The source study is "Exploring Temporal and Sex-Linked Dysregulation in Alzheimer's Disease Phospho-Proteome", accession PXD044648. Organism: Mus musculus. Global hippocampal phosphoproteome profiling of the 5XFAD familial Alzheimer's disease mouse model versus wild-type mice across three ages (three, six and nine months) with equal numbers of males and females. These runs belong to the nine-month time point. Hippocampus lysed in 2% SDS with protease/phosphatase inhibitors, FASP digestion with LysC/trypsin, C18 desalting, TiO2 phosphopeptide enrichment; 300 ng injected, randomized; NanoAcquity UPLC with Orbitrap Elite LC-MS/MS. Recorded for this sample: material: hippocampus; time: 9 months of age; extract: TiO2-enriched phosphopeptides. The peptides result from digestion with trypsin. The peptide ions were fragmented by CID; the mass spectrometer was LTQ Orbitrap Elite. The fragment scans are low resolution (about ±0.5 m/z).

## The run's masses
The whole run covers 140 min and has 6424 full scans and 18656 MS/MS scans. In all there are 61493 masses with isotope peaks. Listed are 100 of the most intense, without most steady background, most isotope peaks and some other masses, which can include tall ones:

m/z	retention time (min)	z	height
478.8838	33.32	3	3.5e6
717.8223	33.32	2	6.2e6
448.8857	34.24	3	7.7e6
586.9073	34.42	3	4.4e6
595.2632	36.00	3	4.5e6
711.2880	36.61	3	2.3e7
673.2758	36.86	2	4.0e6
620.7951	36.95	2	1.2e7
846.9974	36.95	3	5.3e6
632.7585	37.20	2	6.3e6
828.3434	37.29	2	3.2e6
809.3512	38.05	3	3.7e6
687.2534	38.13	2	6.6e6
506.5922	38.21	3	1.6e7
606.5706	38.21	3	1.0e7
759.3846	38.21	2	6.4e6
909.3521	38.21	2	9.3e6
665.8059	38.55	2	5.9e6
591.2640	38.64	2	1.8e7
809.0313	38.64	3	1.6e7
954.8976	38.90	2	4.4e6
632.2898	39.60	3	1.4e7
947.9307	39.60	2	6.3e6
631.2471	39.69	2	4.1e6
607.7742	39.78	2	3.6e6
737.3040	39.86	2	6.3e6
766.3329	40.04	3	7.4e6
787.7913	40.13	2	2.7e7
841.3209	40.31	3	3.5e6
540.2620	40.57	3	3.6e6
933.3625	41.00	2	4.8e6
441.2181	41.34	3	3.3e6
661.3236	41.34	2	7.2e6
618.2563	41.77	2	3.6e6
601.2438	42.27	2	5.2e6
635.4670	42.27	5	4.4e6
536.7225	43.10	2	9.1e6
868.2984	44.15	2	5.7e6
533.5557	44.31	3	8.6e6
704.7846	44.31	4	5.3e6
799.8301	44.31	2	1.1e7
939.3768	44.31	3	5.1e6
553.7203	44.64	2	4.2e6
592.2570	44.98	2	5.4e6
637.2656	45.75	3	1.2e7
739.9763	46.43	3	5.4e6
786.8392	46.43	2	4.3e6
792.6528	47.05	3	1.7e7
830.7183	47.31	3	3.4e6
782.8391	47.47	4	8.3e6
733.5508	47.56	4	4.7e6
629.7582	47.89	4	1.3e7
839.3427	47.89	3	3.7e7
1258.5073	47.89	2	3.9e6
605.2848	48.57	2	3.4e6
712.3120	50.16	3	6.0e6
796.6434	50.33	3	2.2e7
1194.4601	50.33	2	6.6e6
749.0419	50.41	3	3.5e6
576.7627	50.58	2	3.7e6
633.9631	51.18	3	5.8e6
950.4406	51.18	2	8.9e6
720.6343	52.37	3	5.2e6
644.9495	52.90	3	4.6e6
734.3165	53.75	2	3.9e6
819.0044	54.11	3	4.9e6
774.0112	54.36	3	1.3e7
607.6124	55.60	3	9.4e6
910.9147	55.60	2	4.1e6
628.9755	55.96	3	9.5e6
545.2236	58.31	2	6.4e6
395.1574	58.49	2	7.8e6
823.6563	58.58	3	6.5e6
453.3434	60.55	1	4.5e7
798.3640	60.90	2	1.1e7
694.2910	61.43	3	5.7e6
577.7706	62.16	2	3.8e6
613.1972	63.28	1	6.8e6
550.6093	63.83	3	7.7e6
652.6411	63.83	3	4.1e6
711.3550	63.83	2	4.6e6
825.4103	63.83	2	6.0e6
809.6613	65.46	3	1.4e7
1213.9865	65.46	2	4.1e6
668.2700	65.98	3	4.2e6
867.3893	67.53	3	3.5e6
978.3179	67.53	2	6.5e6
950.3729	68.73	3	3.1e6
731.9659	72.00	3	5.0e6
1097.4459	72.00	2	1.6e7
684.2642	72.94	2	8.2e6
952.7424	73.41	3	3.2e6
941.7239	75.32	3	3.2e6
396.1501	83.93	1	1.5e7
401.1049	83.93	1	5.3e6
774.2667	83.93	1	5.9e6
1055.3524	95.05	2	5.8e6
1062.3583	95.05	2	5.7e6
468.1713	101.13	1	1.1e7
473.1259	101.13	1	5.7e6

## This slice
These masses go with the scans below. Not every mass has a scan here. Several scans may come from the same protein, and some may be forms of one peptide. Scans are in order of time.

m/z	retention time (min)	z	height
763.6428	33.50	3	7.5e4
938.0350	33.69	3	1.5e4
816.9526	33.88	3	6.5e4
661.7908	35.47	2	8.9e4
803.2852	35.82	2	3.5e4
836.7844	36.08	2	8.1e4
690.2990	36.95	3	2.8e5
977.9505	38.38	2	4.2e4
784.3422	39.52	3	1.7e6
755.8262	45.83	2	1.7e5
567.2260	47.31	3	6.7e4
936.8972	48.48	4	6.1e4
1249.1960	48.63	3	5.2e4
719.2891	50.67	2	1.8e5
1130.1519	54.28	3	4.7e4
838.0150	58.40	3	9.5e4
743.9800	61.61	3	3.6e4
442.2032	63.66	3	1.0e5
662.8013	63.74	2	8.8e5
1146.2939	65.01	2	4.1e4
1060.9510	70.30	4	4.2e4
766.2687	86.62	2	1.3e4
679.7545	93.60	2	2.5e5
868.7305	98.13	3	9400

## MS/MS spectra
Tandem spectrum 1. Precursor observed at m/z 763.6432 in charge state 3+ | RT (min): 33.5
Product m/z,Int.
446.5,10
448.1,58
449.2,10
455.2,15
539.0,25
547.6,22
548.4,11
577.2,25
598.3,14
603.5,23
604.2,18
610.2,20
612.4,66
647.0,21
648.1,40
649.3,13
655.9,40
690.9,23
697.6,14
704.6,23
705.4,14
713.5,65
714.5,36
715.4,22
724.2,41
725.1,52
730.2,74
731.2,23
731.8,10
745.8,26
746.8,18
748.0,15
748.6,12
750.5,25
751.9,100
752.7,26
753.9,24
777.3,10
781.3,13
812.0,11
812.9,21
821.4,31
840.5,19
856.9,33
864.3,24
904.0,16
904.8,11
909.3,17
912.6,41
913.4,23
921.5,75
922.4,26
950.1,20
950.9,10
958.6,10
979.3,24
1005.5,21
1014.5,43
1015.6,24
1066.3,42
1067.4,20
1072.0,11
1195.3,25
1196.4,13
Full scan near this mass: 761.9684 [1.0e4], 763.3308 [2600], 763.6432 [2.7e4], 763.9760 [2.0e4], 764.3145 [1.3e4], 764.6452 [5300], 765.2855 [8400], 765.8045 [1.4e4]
Shortlist:
1. HQSEQGNQGQESDSEAEGEDK - 99%
Source protein: SPARC-like protein 1 (Sparcl1, P70663)
Peaks accounted for:
y4	448.1
y5 +E	577.2
y6 +A	648.1
y7 +E	777.3
y8 +S	864.3
y9 +D	979.3
y10 +S	1066.3
y11 +E	1195.3
y11^2	598.3
y13^2 +GQ	690.9
y16^2 +GNQ	840.5
b5	610.2
b7 +GN	781.3
b8 +Q	909.3
b8^2	455.2
b10^2 +GQ	547.6
b11^2 +E	612.4
b12^2 +S	655.9
b13^2 +D	713.5
b15^2 +SE	821.4
b16^2 +A	856.9
b17^2 +E	921.5
b18^2 +G	950.1
b19^2 +E	1014.5
b20^2 +D	1072.0
y4 iso1	449.2
y6 iso1	649.3
y10 iso1	1067.4
y11 iso1	1196.4

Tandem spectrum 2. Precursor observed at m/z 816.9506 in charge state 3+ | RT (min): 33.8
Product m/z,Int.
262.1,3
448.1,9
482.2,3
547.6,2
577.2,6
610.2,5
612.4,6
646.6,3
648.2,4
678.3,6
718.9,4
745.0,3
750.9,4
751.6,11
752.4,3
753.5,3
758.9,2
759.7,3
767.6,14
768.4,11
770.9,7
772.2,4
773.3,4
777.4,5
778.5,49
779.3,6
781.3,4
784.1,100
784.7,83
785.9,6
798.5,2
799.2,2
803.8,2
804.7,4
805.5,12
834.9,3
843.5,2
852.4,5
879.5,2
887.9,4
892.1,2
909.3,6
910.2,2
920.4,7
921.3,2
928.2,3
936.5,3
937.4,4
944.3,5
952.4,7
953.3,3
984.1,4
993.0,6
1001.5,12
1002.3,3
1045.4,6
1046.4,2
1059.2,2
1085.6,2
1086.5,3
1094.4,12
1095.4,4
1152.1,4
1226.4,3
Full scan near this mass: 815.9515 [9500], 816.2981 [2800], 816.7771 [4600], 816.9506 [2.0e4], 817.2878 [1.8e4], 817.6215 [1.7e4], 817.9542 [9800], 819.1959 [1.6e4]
Against scan 1, this peptide measures about 159.92 Da heavier. Recurring here: scan 1's b5, b7, b8, b11^2, y4, y5, y6 and y7. Moved by the same mass, divided by the ion's charge: that scan's b17^2 to 1001.5, b20^2 to 1152.1, y10 to 1226.4, y11^2 to 678.3, y13^2 to 770.9.
Shortlist:
1. HQSEQGNQGQES[Phospho]DS[Phospho]EAEGEDK - 99%
Source protein: SPARC-like protein 1 (Sparcl1, P70663)
Peaks accounted for:
y2 +DK	262.1
y4 +GE	448.1
y5 +E	577.2
y6 +A	648.2
y7 +E	777.4
y8 +S[Phospho]	944.3
y10 +S[Phospho]D	1226.4
y11^2 +E	678.3
y13^2 +GQ	770.9
y14^2 +Q	834.9
y16^2 +GN	920.4
b4	482.2
b5 +Q	610.2
b7 +GN	781.3
b8 +Q	909.3
b11^2 +GQE	612.4
b17^2	1001.5
b20^2 +GED	1152.1
b15-H3PO4^2	852.4
b16-H3PO4^2	887.9
b17-H3PO4^2	952.4
b19-H3PO4^2	1045.4
b10 or b19^2	1094.4
precursor-H3PO4^3	784.1
b8 iso1	910.2

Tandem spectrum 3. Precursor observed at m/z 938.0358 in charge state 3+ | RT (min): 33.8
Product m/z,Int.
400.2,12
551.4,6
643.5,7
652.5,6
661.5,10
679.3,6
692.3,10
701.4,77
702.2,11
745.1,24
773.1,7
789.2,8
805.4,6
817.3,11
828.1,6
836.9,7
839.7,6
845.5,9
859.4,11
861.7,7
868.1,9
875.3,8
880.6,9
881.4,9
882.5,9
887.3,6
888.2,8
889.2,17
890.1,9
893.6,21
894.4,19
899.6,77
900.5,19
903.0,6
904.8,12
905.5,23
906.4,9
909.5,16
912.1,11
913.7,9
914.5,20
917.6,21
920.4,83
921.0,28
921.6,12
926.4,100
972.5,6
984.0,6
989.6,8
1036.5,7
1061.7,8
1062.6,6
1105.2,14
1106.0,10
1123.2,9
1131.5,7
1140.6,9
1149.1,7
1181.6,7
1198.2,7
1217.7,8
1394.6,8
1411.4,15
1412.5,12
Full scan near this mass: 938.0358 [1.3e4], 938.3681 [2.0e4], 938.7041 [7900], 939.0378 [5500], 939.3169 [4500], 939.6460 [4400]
Shortlist:
1. GGGGNSSSSGSGSGSGSGSPSTGSS[Phospho]GSSSSPGAR - 35%
2. GGGGNSSSSGSGSGSGSGSPSTGSSGSSSS[Phospho]PGAR - 30%
3. GGGGNSSSSGSGSGSGSGSPSTGSSGS[Phospho]SSSPGAR - 15%
4. GGGGNSSSSGSGSGSGSGSPSTGSSGSS[Phospho]SSPGAR - 10%
Source protein: Aspartyl/asparaginyl beta-hydroxylase (Asph, Q8BSY0)
Peaks accounted for, taking the likeliest candidate:
y4	400.2
y7 +SSS	661.5
y9 +GS	805.4
y10 +S[Phospho]	972.5
y13 +TGS	1217.7
y15^2 +PS	701.4
y16^2 +S	745.1
y19^2 +GSG	845.5
y20^2 +S	889.2
y21^2 +G	917.6
y23^2 +GS	989.6
y25^2 +GS	1061.7
y26^2 +S	1105.2
b14	1036.5
b15 +S	1123.2
b19	1411.4
b24^2	921.0
y15-H3PO4^2	652.5
b12-NH3	875.3
b11-H2O or y18^2	817.3
y22-H3PO4^2 or b24-H2O^2	912.1
precursor-H3PO4^3	905.5
b19 iso1	1412.5

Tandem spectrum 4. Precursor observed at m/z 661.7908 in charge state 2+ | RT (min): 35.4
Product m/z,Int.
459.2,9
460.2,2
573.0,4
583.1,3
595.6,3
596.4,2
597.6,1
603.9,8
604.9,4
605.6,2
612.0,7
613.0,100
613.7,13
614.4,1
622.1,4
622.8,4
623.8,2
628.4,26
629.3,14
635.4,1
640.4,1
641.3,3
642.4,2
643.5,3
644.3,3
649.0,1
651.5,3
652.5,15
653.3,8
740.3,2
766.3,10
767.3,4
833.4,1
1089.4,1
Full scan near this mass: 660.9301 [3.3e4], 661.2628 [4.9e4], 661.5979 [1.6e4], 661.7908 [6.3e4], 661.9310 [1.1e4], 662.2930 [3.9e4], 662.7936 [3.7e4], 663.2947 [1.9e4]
Shortlist:
1. [Gln->pyro-Glu]-QRESVGGS[Phospho]PQSK - 90%
Source protein: Dematin (Dmtn, Q9WV69)
Peaks accounted for:
y4	459.2
b5	583.1
b10	1089.4
b8-H3PO4	766.3
precursor-H3PO4^2	613.0
precursor-H2O^2	652.5
y4 iso1	460.2
b8-H3PO4 iso1	767.3

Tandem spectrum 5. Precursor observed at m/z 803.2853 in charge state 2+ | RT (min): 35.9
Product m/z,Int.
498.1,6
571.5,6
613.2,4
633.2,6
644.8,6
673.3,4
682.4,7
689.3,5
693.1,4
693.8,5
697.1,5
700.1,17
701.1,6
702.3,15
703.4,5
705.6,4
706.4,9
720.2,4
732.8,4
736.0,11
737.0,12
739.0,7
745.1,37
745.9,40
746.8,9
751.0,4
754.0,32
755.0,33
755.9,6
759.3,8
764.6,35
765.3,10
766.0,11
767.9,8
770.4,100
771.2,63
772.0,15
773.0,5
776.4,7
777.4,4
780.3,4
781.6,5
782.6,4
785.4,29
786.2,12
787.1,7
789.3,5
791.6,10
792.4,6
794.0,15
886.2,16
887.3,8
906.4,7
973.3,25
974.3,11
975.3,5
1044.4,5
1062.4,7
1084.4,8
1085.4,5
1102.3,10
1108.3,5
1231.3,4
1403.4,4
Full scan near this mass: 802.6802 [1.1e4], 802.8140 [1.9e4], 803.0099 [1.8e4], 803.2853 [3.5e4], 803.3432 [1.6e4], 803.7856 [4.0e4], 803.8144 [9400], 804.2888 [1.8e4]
Shortlist:
1. AMGDEESGESDSS[Phospho]PK - 75%
2. AMGDEESGESDS[Phospho]SPK - 20%
Source protein: Disks large-associated protein 2 (Dlgap2, Q8BJ42)
Peaks accounted for, taking the likeliest candidate:
y4	498.1
y5 +D	613.2
y6 +S	700.1
y8 +GE	886.2
y9 +S	973.3
y10 +E	1102.3
y11 +E	1231.3
y13 +GD	1403.4
b6	633.2
b7 +S	720.2
b9 +GE	906.4
b11 +SD	1108.3
y10-H2O	1084.4
y13^2 or b7-H2O	702.3
precursor-H3PO4^2	754.0
precursor-H2O^2	794.0
y6 iso1	701.1
y8 iso1	887.3
y9 iso1	974.3

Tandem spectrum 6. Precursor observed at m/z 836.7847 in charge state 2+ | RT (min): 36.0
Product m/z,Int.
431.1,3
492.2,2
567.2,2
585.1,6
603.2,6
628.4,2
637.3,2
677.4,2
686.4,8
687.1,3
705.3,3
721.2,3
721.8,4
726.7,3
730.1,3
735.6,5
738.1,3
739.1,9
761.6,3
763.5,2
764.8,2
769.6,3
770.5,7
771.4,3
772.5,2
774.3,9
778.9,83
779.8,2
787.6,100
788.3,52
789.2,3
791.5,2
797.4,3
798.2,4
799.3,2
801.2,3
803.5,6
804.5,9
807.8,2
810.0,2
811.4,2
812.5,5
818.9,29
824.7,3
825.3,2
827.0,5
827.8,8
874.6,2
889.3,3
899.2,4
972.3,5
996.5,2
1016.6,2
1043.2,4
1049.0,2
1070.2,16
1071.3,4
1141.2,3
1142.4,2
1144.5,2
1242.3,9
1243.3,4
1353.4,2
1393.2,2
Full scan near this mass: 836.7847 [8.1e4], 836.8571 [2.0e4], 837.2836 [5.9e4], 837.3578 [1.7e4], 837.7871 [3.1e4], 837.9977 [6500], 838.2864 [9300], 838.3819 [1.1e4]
Shortlist:
1. SDVETAT[Phospho]DS[Phospho]DTESR - 45%
2. SDVETAT[Phospho]DSDTES[Phospho]R - 35%
3. SDVETAT[Phospho]DSDT[Phospho]ESR - 20%
Source protein: Disks large-associated protein 2 (Dlgap2, Q8BJ42)
Peaks accounted for, taking the likeliest candidate:
y4	492.2
y6 +S[Phospho]D	774.3
y7 +D	889.3
y8 +T[Phospho]	1070.2
y9 +A	1141.2
y10 +T	1242.3
b4	431.1
b6 +TA	603.2
b8 +T[Phospho]D	899.2
y8-H3PO4	972.3
y9-H3PO4	1043.2
y11-H2O	1353.4
b6-H2O	585.1
b8-H3PO4	801.2
precursor-H3PO4^2	787.6
precursor-H2O^2	827.8
y8 iso1	1071.3
y9 iso1	1142.4
y10 iso1	1243.3

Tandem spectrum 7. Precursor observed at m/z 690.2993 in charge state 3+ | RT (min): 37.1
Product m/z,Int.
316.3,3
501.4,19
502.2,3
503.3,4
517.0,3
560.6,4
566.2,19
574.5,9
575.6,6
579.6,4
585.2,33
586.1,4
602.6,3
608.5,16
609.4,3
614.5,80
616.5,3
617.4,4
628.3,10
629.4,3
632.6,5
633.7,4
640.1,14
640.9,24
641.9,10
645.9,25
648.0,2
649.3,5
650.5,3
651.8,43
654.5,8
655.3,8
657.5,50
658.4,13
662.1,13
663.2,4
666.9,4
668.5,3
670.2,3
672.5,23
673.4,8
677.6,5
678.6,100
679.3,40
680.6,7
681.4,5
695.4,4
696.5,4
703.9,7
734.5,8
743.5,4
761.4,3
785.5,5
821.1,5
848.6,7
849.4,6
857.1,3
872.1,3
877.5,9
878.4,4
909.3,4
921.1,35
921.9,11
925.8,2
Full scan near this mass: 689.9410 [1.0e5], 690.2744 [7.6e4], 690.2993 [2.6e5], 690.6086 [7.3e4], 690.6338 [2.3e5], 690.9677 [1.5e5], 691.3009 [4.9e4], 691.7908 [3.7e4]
Shortlist:
1. EVSGPNETSS[Phospho]PGSEKPSGSR - 65%
2. EVSGPNETS[Phospho]SPGSEKPSGSR - 20%
Source protein: SRC kinase signaling inhibitor 1 (Srcin1, Q9QWI6)
Peaks accounted for, taking the likeliest candidate:
y5	503.3
y10^2	501.4
y12^2 +SS[Phospho]	628.3
y13^2 +T	678.6
y17^2	877.5
y18^2 +S	921.1
y18^3	614.5
b13^2	655.3
b11-H2O^2	574.5
b6-H2O or y16^3	566.2
y11^2 or y17^3	585.2
precursor-H3PO4^3	657.5

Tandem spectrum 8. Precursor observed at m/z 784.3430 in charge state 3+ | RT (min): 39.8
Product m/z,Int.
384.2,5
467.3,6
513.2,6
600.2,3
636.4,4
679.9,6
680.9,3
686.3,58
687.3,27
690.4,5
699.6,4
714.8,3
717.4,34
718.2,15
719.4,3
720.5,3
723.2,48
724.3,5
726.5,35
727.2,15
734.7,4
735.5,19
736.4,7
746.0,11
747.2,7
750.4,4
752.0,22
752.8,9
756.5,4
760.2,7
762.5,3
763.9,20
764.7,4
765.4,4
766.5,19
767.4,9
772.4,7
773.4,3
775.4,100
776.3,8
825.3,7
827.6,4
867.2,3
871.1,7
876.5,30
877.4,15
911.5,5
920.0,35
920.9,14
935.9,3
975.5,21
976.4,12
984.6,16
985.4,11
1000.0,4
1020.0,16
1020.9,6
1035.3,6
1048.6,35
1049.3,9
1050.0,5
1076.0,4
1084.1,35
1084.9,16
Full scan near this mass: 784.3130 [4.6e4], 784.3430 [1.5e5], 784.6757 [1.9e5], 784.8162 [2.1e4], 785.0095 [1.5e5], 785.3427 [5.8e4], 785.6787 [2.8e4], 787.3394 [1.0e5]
Shortlist:
1. LAAGAESPQPASGNS[Phospho]PSEDDRSK - 75%
2. LAAGAESPQPAS[Phospho]GNSPSEDDRSK - 15%
3. LAAGAESPQPASGNSPSEDDRS[Phospho]K - 5%
4. LAAGAESPQPASGNSPS[Phospho]EDDRSK - 5%
Source protein: Protein kinase C epsilon type (Prkce, P16054)
Peaks accounted for, taking the likeliest candidate:
y11^2	636.4
y12^2 +S	679.9
y14^2 +PA	763.9
y16^2 +PQ	876.5
y17^2 +S	920.0
y18^2 +E	984.6
y19^2 +A	1020.0
y20^2 +G	1048.6
y21^2 +A	1084.1
y21^3	723.2
b5	384.2
b6 +E	513.2
b7 +S	600.2
b9 +PQ	825.3
y14-H3PO4^2	714.8
y17-H3PO4^2	871.1
b11-H2O or y18-H2O^2	975.5
precursor-H3PO4^3	752.0

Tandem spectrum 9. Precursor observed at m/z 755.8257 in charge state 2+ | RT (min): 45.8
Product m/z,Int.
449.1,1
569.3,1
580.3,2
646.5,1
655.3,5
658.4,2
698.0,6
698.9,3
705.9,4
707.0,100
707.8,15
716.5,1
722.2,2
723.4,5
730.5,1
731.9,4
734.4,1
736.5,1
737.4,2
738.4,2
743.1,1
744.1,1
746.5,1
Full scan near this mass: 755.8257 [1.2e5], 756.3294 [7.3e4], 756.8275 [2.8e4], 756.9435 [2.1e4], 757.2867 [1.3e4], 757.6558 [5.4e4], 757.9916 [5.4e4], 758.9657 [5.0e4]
Shortlist:
1. ALS[Phospho]FDNRGEEHR - 60%
Source protein: Protein kinase C epsilon type (Prkce, P16054), if the peptide is right
Peaks accounted for:
precursor-H3PO4^2	707.0

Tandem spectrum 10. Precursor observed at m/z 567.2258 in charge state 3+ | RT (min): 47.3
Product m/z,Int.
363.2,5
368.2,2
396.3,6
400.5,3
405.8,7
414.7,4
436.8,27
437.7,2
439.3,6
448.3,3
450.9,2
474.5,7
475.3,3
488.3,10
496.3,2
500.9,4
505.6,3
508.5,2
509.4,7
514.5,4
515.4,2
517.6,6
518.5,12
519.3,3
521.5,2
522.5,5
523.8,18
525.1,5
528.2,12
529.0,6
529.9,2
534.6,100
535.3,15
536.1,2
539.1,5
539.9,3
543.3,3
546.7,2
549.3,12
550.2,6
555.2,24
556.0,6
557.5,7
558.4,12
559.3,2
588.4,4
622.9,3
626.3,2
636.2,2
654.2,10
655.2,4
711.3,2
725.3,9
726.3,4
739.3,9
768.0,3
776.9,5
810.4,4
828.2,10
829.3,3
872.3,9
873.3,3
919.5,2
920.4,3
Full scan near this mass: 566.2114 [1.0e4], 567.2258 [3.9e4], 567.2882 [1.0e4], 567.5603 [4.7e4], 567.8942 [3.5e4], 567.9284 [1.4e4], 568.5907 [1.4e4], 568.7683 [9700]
Shortlist:
1. KDSGSS[Phospho]SVFAES[Phospho]PGGK - 35%
2. KDS[Phospho]GSSSVFAES[Phospho]PGGK - 35%
3. KDSGS[Phospho]SSVFAES[Phospho]PGGK - 25%
Source protein: SRC kinase signaling inhibitor 1 (Srcin1, Q9QWI6)
Peaks accounted for, taking the likeliest candidate:
y6	654.2
y7 +A	725.3
y8 +F	872.3
y8^2	436.8
b8	828.2
b9^2 +F	488.3
b10^2 +A	523.8
b9-H3PO4^2	439.3
b12-H3PO4^2	622.9
precursor-H3PO4^3	534.6
y6 iso1	655.2
y7 iso1	726.3
b8 iso1	829.3
y8 iso1	873.3

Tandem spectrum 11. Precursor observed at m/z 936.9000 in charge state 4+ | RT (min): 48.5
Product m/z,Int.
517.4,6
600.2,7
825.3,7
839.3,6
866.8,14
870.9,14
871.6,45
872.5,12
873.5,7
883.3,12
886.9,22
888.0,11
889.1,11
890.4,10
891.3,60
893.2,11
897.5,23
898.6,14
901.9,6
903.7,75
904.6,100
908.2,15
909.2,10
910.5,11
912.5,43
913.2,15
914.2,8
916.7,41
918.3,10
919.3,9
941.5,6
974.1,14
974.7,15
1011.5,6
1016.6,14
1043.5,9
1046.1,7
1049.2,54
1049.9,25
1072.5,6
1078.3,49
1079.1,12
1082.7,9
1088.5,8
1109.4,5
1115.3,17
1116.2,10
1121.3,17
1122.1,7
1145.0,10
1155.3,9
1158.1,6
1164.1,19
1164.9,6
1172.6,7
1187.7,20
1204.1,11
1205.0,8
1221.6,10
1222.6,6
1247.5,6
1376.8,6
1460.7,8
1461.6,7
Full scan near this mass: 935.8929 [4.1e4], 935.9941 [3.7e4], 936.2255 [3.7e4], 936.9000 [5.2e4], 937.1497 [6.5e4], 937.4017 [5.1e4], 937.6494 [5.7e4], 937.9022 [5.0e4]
Shortlist:
1. LAAGAESPQPASGNS[Phospho]PSEDDRSKSAPTS[Phospho]PC[Carbamidomethyl]DQELK - 35%
2. LAAGAESPQPASGNS[Phospho]PSEDDRSKS[Phospho]APTSPC[Carbamidomethyl]DQELK - 10%
3. LAAGAES[Phospho]PQPASGNSPSEDDRSKSAPTS[Phospho]PC[Carbamidomethyl]DQELK - 5%
4. LAAGAESPQPASGNS[Phospho]PSEDDRSKSAPT[Phospho]SPC[Carbamidomethyl]DQELK - 5%
Source protein: Protein kinase C epsilon type (Prkce, P16054), if the peptide is right
Peaks accounted for, taking the likeliest candidate:
y4	517.4
y21^2	1247.5
y24^2 +SGN	1376.8
y24^3	918.3
y26^2 +PA	1460.7
y26^3	974.1
y28^3 +PQ	1049.2
y29^3 +S	1078.3
y30^3 +E	1121.3
y31^3 +A	1145.0
y33^3 +AG	1187.7
b7	600.2
b9 +PQ	825.3
b18^2	866.8
b10-H2O	904.6
y20^2 or y32^3	1164.1
precursor-H3PO4^4	912.5

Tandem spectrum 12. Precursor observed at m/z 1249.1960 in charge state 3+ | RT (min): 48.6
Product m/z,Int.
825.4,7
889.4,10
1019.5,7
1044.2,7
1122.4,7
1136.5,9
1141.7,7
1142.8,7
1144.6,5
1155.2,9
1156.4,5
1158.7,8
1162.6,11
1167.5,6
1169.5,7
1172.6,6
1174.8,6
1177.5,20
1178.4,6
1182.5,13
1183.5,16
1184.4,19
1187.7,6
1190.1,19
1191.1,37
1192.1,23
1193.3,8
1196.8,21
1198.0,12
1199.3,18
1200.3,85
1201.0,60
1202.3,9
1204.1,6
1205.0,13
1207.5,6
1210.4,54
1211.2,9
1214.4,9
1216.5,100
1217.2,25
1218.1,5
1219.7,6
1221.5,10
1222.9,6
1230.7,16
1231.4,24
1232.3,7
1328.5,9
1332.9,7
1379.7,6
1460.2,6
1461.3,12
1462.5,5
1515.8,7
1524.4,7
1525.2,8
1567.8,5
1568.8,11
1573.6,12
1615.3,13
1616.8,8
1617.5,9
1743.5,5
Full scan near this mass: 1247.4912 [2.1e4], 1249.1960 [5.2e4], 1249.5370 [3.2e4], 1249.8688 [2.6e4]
Shortlist:
1. LAAGAES[Phospho]PQPASGNSPSEDDRSKSAPTS[Phospho]PC[Carbamidomethyl]DQELK picked at isotope +1 - 15%
2. LAAGAESPQPAS[Phospho]GNSPSEDDRSKSAPTS[Phospho]PC[Carbamidomethyl]DQELK picked at isotope +1 - 10%
3. LAAGAESPQPASGNS[Phospho]PSEDDRSKSAPTS[Phospho]PC[Carbamidomethyl]DQELK picked at isotope +1 - 10%
4. LAAGAESPQPASGNSPS[Phospho]EDDRSKSAPTS[Phospho]PC[Carbamidomethyl]DQELK picked at isotope +1 - 10%
Source protein: Protein kinase C epsilon type (Prkce, P16054), if the peptide is right
Peaks accounted for, taking the likeliest candidate:
y7	889.4
y21^2	1207.5
y29^2	1616.8
y33^3	1187.7
b16	1515.8
b24^2	1210.4
b33^3	1162.6
b34^3 +L	1200.3
y29-H3PO4^2	1567.8
b28-H3PO4^2	1379.7
y20-H2O^2 or y33-H3PO4^3	1155.2
y21-H3PO4^2 or b23-NH3^2	1158.7
precursor-H3PO4^3	1216.5

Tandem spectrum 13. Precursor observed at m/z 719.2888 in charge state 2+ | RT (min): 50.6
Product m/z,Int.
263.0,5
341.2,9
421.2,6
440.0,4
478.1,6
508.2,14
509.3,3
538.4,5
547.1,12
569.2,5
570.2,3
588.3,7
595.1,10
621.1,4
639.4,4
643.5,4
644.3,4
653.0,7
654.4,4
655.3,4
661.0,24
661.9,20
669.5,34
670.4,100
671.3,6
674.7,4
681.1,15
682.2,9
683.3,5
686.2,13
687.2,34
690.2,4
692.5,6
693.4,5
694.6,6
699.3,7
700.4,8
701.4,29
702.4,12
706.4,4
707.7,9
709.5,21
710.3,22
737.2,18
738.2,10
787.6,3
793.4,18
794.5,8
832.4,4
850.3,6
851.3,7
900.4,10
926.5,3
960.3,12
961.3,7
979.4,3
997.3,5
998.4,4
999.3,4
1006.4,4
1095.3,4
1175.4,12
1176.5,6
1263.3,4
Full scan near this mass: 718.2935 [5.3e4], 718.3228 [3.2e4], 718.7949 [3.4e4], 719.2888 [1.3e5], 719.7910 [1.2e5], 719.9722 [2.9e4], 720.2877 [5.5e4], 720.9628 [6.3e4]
Shortlist:
1. DM[Oxidation]SQS[Phospho]PTSSFVR - 99%
Source protein: Dedicator of cytokinesis protein 10 (Dock10, Q8BZN6)
Peaks accounted for:
y3 +FVR	421.2
y4 +S	508.2
y5 +S	595.1
y7 +PT	793.4
y8 +S[Phospho]	960.3
y10 +SQ	1175.4
y10^2	588.3
b2 +DM[Oxidation]	263.0
b4 +SQ	478.1
b11	1263.3
b5-H3PO4	547.1
precursor-H3PO4^2	670.4
precursor-H2O^2	710.3
y4 iso1	509.3
y7 iso1	794.5
y8 iso1	961.3
y10 iso1	1176.5

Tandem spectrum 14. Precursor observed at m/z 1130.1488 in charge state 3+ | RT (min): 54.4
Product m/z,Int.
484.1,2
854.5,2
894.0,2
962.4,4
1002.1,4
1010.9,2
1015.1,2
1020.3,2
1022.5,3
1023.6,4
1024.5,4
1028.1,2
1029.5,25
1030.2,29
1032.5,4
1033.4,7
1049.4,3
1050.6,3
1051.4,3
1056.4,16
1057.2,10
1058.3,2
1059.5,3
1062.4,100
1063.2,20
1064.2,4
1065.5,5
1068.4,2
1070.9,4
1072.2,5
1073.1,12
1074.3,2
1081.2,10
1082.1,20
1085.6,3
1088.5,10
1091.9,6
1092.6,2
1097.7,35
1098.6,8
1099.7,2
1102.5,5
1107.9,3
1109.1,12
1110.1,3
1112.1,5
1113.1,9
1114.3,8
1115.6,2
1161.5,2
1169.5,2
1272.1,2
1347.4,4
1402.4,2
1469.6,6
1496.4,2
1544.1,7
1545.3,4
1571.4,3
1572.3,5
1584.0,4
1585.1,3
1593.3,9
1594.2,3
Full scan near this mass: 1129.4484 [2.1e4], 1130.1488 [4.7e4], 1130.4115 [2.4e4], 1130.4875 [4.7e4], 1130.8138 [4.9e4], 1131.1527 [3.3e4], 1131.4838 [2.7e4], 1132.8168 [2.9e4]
Shortlist:
1. GM[Oxidation]PPGLQGQSVSSGSSEIKS[Phospho]DDEGDENLQDTK - 45%
2. GM[Oxidation]PPGLQGQSVSSGSSEIKSDDEGDENLQDT[Phospho]K - 20%
3. GM[Oxidation]PPGLQGQSVSSGSS[Phospho]EIKSDDEGDENLQDTK - 10%
4. GM[Oxidation]PPGLQGQSVSSGS[Phospho]SEIKSDDEGDENLQDTK - 5%
Source protein: Transcription factor 4 (Tcf4, Q60722), if the peptide is right
Peaks accounted for, taking the likeliest candidate:
y8	962.4
y15^2	894.0
y17^2 +SE	1002.1
y29^3	1030.2
y30^3 +P	1062.4
b30^2	1571.4
y30-H2O^3	1056.4
b11-H2O	1050.6
b11-NH3	1051.4
b22-H3PO4^2	1072.2
precursor-H3PO4^3	1097.7

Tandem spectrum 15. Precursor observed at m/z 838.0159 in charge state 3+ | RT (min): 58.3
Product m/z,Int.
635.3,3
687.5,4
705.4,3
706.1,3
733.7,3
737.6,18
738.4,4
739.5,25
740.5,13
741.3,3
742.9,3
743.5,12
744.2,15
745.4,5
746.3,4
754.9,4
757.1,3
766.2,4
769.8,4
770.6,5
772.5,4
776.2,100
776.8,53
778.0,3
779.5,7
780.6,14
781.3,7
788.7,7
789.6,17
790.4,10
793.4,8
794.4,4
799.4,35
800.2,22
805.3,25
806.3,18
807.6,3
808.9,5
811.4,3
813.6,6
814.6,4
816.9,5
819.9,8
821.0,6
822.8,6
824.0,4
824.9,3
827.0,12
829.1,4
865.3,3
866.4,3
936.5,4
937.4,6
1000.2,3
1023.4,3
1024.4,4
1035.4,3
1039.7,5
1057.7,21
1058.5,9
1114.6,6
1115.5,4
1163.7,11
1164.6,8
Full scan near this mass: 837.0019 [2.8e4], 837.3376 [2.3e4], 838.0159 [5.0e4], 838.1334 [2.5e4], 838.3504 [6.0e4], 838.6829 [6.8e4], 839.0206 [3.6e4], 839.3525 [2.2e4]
Shortlist:
1. GEPDPERSS[Phospho]PPM[Oxidation]LSADDAEYPR - 85%
2. GEPDPERS[Phospho]SPPM[Oxidation]LSADDAEYPR - 10%
Source protein: SRC kinase signaling inhibitor 1 (Srcin1, Q9QWI6)
Peaks accounted for, taking the likeliest candidate:
y5	635.3
y7 +DD	865.3
y8 +A	936.5
y9 +S	1023.4
y13^2	739.5
y18^2	1057.7
y20^2 +PD	1163.7
y20^3	776.2
b9	1035.4
b9-H3PO4	937.4
precursor-H3PO4^3	805.3

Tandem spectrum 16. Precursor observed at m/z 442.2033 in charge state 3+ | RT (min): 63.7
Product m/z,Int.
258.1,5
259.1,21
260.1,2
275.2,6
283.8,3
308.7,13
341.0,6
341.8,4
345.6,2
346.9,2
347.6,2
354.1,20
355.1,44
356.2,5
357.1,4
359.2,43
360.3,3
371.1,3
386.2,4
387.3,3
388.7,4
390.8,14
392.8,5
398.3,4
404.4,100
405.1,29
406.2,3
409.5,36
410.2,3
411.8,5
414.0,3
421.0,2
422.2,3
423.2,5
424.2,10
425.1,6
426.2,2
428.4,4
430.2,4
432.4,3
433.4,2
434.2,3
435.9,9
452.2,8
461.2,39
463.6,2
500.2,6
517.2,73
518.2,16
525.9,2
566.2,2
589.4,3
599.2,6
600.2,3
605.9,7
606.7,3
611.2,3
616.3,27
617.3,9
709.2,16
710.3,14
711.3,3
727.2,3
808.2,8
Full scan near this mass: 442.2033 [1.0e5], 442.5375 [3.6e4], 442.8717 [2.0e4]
Shortlist:
1. GNS[Phospho]LPC[Carbamidomethyl]VLEQK - 99%
Source protein: Dematin (Dmtn, Q9WV69)
Peaks accounted for:
y4	517.2
y4^2	259.1
y5 +V	616.3
y5^2	308.7
b6	709.2
b6^2	355.1
b7 +V	808.2
b8^2 +L	461.2
y3-H2O	386.2
y4-NH3	500.2
b4-H3PO4	354.1
b6-H3PO4	611.2
a4	424.2
b7^2 or y3	404.4
precursor-H3PO4^3	409.5
y4 iso1	518.2
y5 iso1	617.3

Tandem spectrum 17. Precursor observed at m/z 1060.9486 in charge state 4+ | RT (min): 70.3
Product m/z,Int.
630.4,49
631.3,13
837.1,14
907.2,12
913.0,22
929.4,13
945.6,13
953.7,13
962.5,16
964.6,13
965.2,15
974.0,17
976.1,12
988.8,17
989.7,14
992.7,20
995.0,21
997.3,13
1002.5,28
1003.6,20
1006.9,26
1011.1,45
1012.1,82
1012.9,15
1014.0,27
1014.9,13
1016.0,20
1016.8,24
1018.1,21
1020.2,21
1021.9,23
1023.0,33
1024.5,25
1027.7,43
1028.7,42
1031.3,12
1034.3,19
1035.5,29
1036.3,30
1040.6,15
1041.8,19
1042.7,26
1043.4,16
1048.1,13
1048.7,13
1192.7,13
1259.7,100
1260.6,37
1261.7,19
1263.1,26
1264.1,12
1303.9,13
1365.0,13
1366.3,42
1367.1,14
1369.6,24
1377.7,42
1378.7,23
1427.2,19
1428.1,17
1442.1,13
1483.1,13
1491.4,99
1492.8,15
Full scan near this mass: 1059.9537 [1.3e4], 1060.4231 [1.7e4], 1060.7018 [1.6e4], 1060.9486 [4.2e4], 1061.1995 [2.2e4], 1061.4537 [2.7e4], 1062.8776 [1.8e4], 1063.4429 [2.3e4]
Shortlist:
1. YGTELNQGDM[Oxidation]KPPSYDS[Phospho]DEGNETEVQPQQNSQLMWK picked at isotope +1 - 20%
2. YGTELNQGDM[Oxidation]KPPS[Phospho]YDSDEGNETEVQPQQNSQLMWK picked at isotope +1 - 15%
3. YGT[Phospho]ELNQGDM[Oxidation]KPPSYDSDEGNETEVQPQQNSQLMWK picked at isotope +1 - 10%
4. YGTELNQGDM[Oxidation]KPPSYDSDEGNET[Phospho]EVQPQQNSQLMWK picked at isotope +1 - 5%
Source protein: Striatin (Strn, O55106), if the peptide is right
Peaks accounted for, taking the likeliest candidate:
y10	1259.7
y10^2	630.4
b18^2	1048.1
b24^2	1377.7
b25^2 +V	1427.2
b26^2 +Q	1491.4
b26-H3PO4^2	1442.1
precursor-H3PO4^4	1036.3
y10 iso1	1260.6

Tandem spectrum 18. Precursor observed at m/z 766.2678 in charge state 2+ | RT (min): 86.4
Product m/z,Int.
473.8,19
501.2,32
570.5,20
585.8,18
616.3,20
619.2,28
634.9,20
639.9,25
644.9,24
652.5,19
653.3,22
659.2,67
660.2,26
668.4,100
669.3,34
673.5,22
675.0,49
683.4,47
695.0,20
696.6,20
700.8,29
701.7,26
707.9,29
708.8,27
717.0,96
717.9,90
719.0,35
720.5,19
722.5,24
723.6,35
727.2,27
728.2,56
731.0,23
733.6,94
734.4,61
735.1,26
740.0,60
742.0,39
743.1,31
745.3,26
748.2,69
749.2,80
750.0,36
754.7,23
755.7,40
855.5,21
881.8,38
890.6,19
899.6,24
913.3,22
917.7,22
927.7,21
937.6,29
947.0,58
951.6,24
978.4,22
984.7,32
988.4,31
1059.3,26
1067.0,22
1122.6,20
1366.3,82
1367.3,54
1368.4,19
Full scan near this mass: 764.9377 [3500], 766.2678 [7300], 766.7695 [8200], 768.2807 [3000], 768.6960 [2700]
Shortlist:
1. VM[Oxidation]LLADS[Phospho]S[Phospho]EDEF - 90%
Source protein: Armadillo-like helical domain-containing protein 4 (Armh4, Q8BT18)
Peaks accounted for:
y8	1059.3
b6	659.2
b11	1366.3
b7-H3PO4	728.2
precursor-H3PO4^2	717.0
b6 iso1	660.2
b11 iso1	1367.3

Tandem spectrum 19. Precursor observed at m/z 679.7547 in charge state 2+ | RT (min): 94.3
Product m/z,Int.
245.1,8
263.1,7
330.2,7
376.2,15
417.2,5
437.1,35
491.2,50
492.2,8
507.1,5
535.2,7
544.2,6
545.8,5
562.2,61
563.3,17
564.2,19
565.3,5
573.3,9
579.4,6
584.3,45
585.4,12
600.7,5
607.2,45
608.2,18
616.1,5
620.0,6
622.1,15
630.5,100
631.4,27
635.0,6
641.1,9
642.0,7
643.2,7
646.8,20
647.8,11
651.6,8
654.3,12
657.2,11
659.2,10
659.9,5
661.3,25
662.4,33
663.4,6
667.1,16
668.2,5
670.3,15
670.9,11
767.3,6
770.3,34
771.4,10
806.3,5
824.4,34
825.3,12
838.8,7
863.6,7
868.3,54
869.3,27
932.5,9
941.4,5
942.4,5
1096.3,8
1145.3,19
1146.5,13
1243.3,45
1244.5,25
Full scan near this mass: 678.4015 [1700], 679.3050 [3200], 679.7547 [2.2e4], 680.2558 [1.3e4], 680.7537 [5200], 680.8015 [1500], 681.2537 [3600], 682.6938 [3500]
Shortlist:
1. GFS[Phospho]YFGEDLM[Oxidation]P - 99%
Source protein: Protein kinase C epsilon type (Prkce, P16054)
Peaks accounted for:
y2 +M[Oxidation]P	263.1
y3 +L	376.2
y4 +D	491.2
y7 +FGE	824.4
b4	535.2
b7 +FGE	868.3
b9 +DL	1096.3
b10 +M[Oxidation]	1243.3
y2-H2O	245.1
y6-H2O	659.2
y7-H2O	806.3
b4-H3PO4	437.1
b5-H3PO4	584.3
b6-H3PO4	641.1
b7-H3PO4	770.3
b10-H3PO4	1145.3
a4	507.1
precursor-H3PO4^2	630.5
precursor-H2O^2	670.9
y4 iso1	492.2
b5-H3PO4 iso1	585.4
b7-H3PO4 iso1	771.4
y7 iso1	825.3
b7 iso1	869.3
b10-H3PO4 iso1	1146.5
b10 iso1	1244.5

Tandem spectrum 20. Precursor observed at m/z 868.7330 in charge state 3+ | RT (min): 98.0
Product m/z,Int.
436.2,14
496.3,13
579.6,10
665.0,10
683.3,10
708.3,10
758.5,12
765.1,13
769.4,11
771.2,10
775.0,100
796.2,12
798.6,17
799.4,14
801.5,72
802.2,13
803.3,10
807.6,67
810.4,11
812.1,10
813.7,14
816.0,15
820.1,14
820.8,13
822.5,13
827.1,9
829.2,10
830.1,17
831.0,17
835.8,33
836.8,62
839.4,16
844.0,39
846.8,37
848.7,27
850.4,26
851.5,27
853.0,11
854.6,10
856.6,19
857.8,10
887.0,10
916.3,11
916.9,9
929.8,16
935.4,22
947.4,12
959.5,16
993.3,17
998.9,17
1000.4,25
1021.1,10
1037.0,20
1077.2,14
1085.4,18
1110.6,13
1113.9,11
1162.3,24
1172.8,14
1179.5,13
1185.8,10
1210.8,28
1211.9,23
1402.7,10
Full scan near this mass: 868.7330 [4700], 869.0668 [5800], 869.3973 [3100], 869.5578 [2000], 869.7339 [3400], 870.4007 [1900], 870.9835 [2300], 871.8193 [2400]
Shortlist:
1. [Acetyl]-AAPPDLQDEPLSLGS[Phospho]PGSQWFGGR - 85%
2. [Acetyl]-AAPPDLQDEPLS[Phospho]LGSPGSQWFGGR - 10%
Source protein: Reticulon-1 (Rtn1, Q8K0T0)
Peaks accounted for, taking the likeliest candidate:
y4	436.2
y9^2	496.3
y12^2 +LGS[Phospho]	665.0
y13^2 +S	708.3
y14^2 +L	765.1
y15^2 +P	813.7
y17^2 +DE	935.4
y20^2 +DLQ	1113.9
y21^2 +P	1162.3
y22^2 +P	1210.8
b8	850.4
b15^2	807.6
b15-H3PO4^2	758.5
b15-H2O^2	798.6
b16-H2O^2	846.8

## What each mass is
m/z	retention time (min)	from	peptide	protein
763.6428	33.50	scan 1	HQSEQGNQGQESDSEAEGEDK	Sparcl1
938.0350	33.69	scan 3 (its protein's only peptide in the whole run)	GGGGNSSSSGSGSGSGSGSPSTGSS[Phospho]GSSSSPGAR (site uncertain)	Asph (rests on one peptide)
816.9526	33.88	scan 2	HQSEQGNQGQES[Phospho]DS[Phospho]EAEGEDK	Sparcl1
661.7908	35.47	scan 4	[Gln->pyro-Glu]-QRESVGGS[Phospho]PQSK	Dmtn
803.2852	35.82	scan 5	AMGDEESGESDSS[Phospho]PK (site uncertain)	Dlgap2
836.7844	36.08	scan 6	SDVETAT[Phospho]DS[Phospho]DTESR (site uncertain)	Dlgap2
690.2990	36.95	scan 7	EVSGPNETSS[Phospho]PGSEKPSGSR (site uncertain)	Srcin1
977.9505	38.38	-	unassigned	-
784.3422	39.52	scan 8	LAAGAESPQPASGNS[Phospho]PSEDDRSK (site uncertain)	Prkce
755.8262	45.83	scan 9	ALS[Phospho]FDNRGEEHR (uncertain)	Prkce, if the peptide is right
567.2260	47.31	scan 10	KDSGSS[Phospho]SVFAES[Phospho]PGGK (site uncertain)	Srcin1
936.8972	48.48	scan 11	LAAGAESPQPASGNS[Phospho]PSEDDRSKSAPTS[Phospho]PC[Carbamidomethyl]DQELK (only a guess)	Prkce, if the peptide is right
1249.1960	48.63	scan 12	LAAGAES[Phospho]PQPASGNSPSEDDRSKSAPTS[Phospho]PC[Carbamidomethyl]DQELK picked at isotope +1 (only a guess)	Prkce, if the peptide is right
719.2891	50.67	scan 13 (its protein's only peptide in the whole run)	DM[Oxidation]SQS[Phospho]PTSSFVR	Dock10 (rests on one peptide)
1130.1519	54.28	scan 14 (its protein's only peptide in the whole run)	GM[Oxidation]PPGLQGQSVSSGSSEIKS[Phospho]DDEGDENLQDTK (only a guess)	Tcf4, if the peptide is right (rests on one peptide)
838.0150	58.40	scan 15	GEPDPERSS[Phospho]PPM[Oxidation]LSADDAEYPR (site uncertain)	Srcin1
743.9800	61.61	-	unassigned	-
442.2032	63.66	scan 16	GNS[Phospho]LPC[Carbamidomethyl]VLEQK	Dmtn
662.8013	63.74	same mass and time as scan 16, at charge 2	GNS[Phospho]LPC[Carbamidomethyl]VLEQK	Dmtn
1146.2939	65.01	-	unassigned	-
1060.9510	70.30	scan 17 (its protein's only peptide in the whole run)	YGTELNQGDM[Oxidation]KPPSYDS[Phospho]DEGNETEVQPQQNSQLMWK picked at isotope +1 (only a guess)	Strn, if the peptide is right (rests on one peptide)
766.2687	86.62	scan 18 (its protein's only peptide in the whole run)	VM[Oxidation]LLADS[Phospho]S[Phospho]EDEF	Armh4 (rests on one peptide)
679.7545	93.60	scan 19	GFS[Phospho]YFGEDLM[Oxidation]P	Prkce
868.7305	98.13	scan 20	[Acetyl]-AAPPDLQDEPLSLGS[Phospho]PGSQWFGGR (site uncertain)	Rtn1

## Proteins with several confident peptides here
- Scans 4 and 16: 2 peptides of Dematin (Dmtn, Q9WV69). These scans cover residues 149-160 and 331-341 of its 405 residues.
- Scans 5 and 6: 2 peptides of Disks large-associated protein 2 (Dlgap2, Q8BJ42). These scans cover residues 444-458 and 737-750 of its 1059 residues.
- Scans 7, 10 and 15: 3 peptides of SRC kinase signaling inhibitor 1 (Srcin1, Q9QWI6). These scans cover residues 39-60, 577-592 and 1213-1232 of its 1250 residues.
- Scans 8 and 19: 2 peptides of Protein kinase C epsilon type (Prkce, P16054). These scans cover residues 323-345 and 727-737 of its 737 residues. Scans 9, 11 and 12 may belong here too.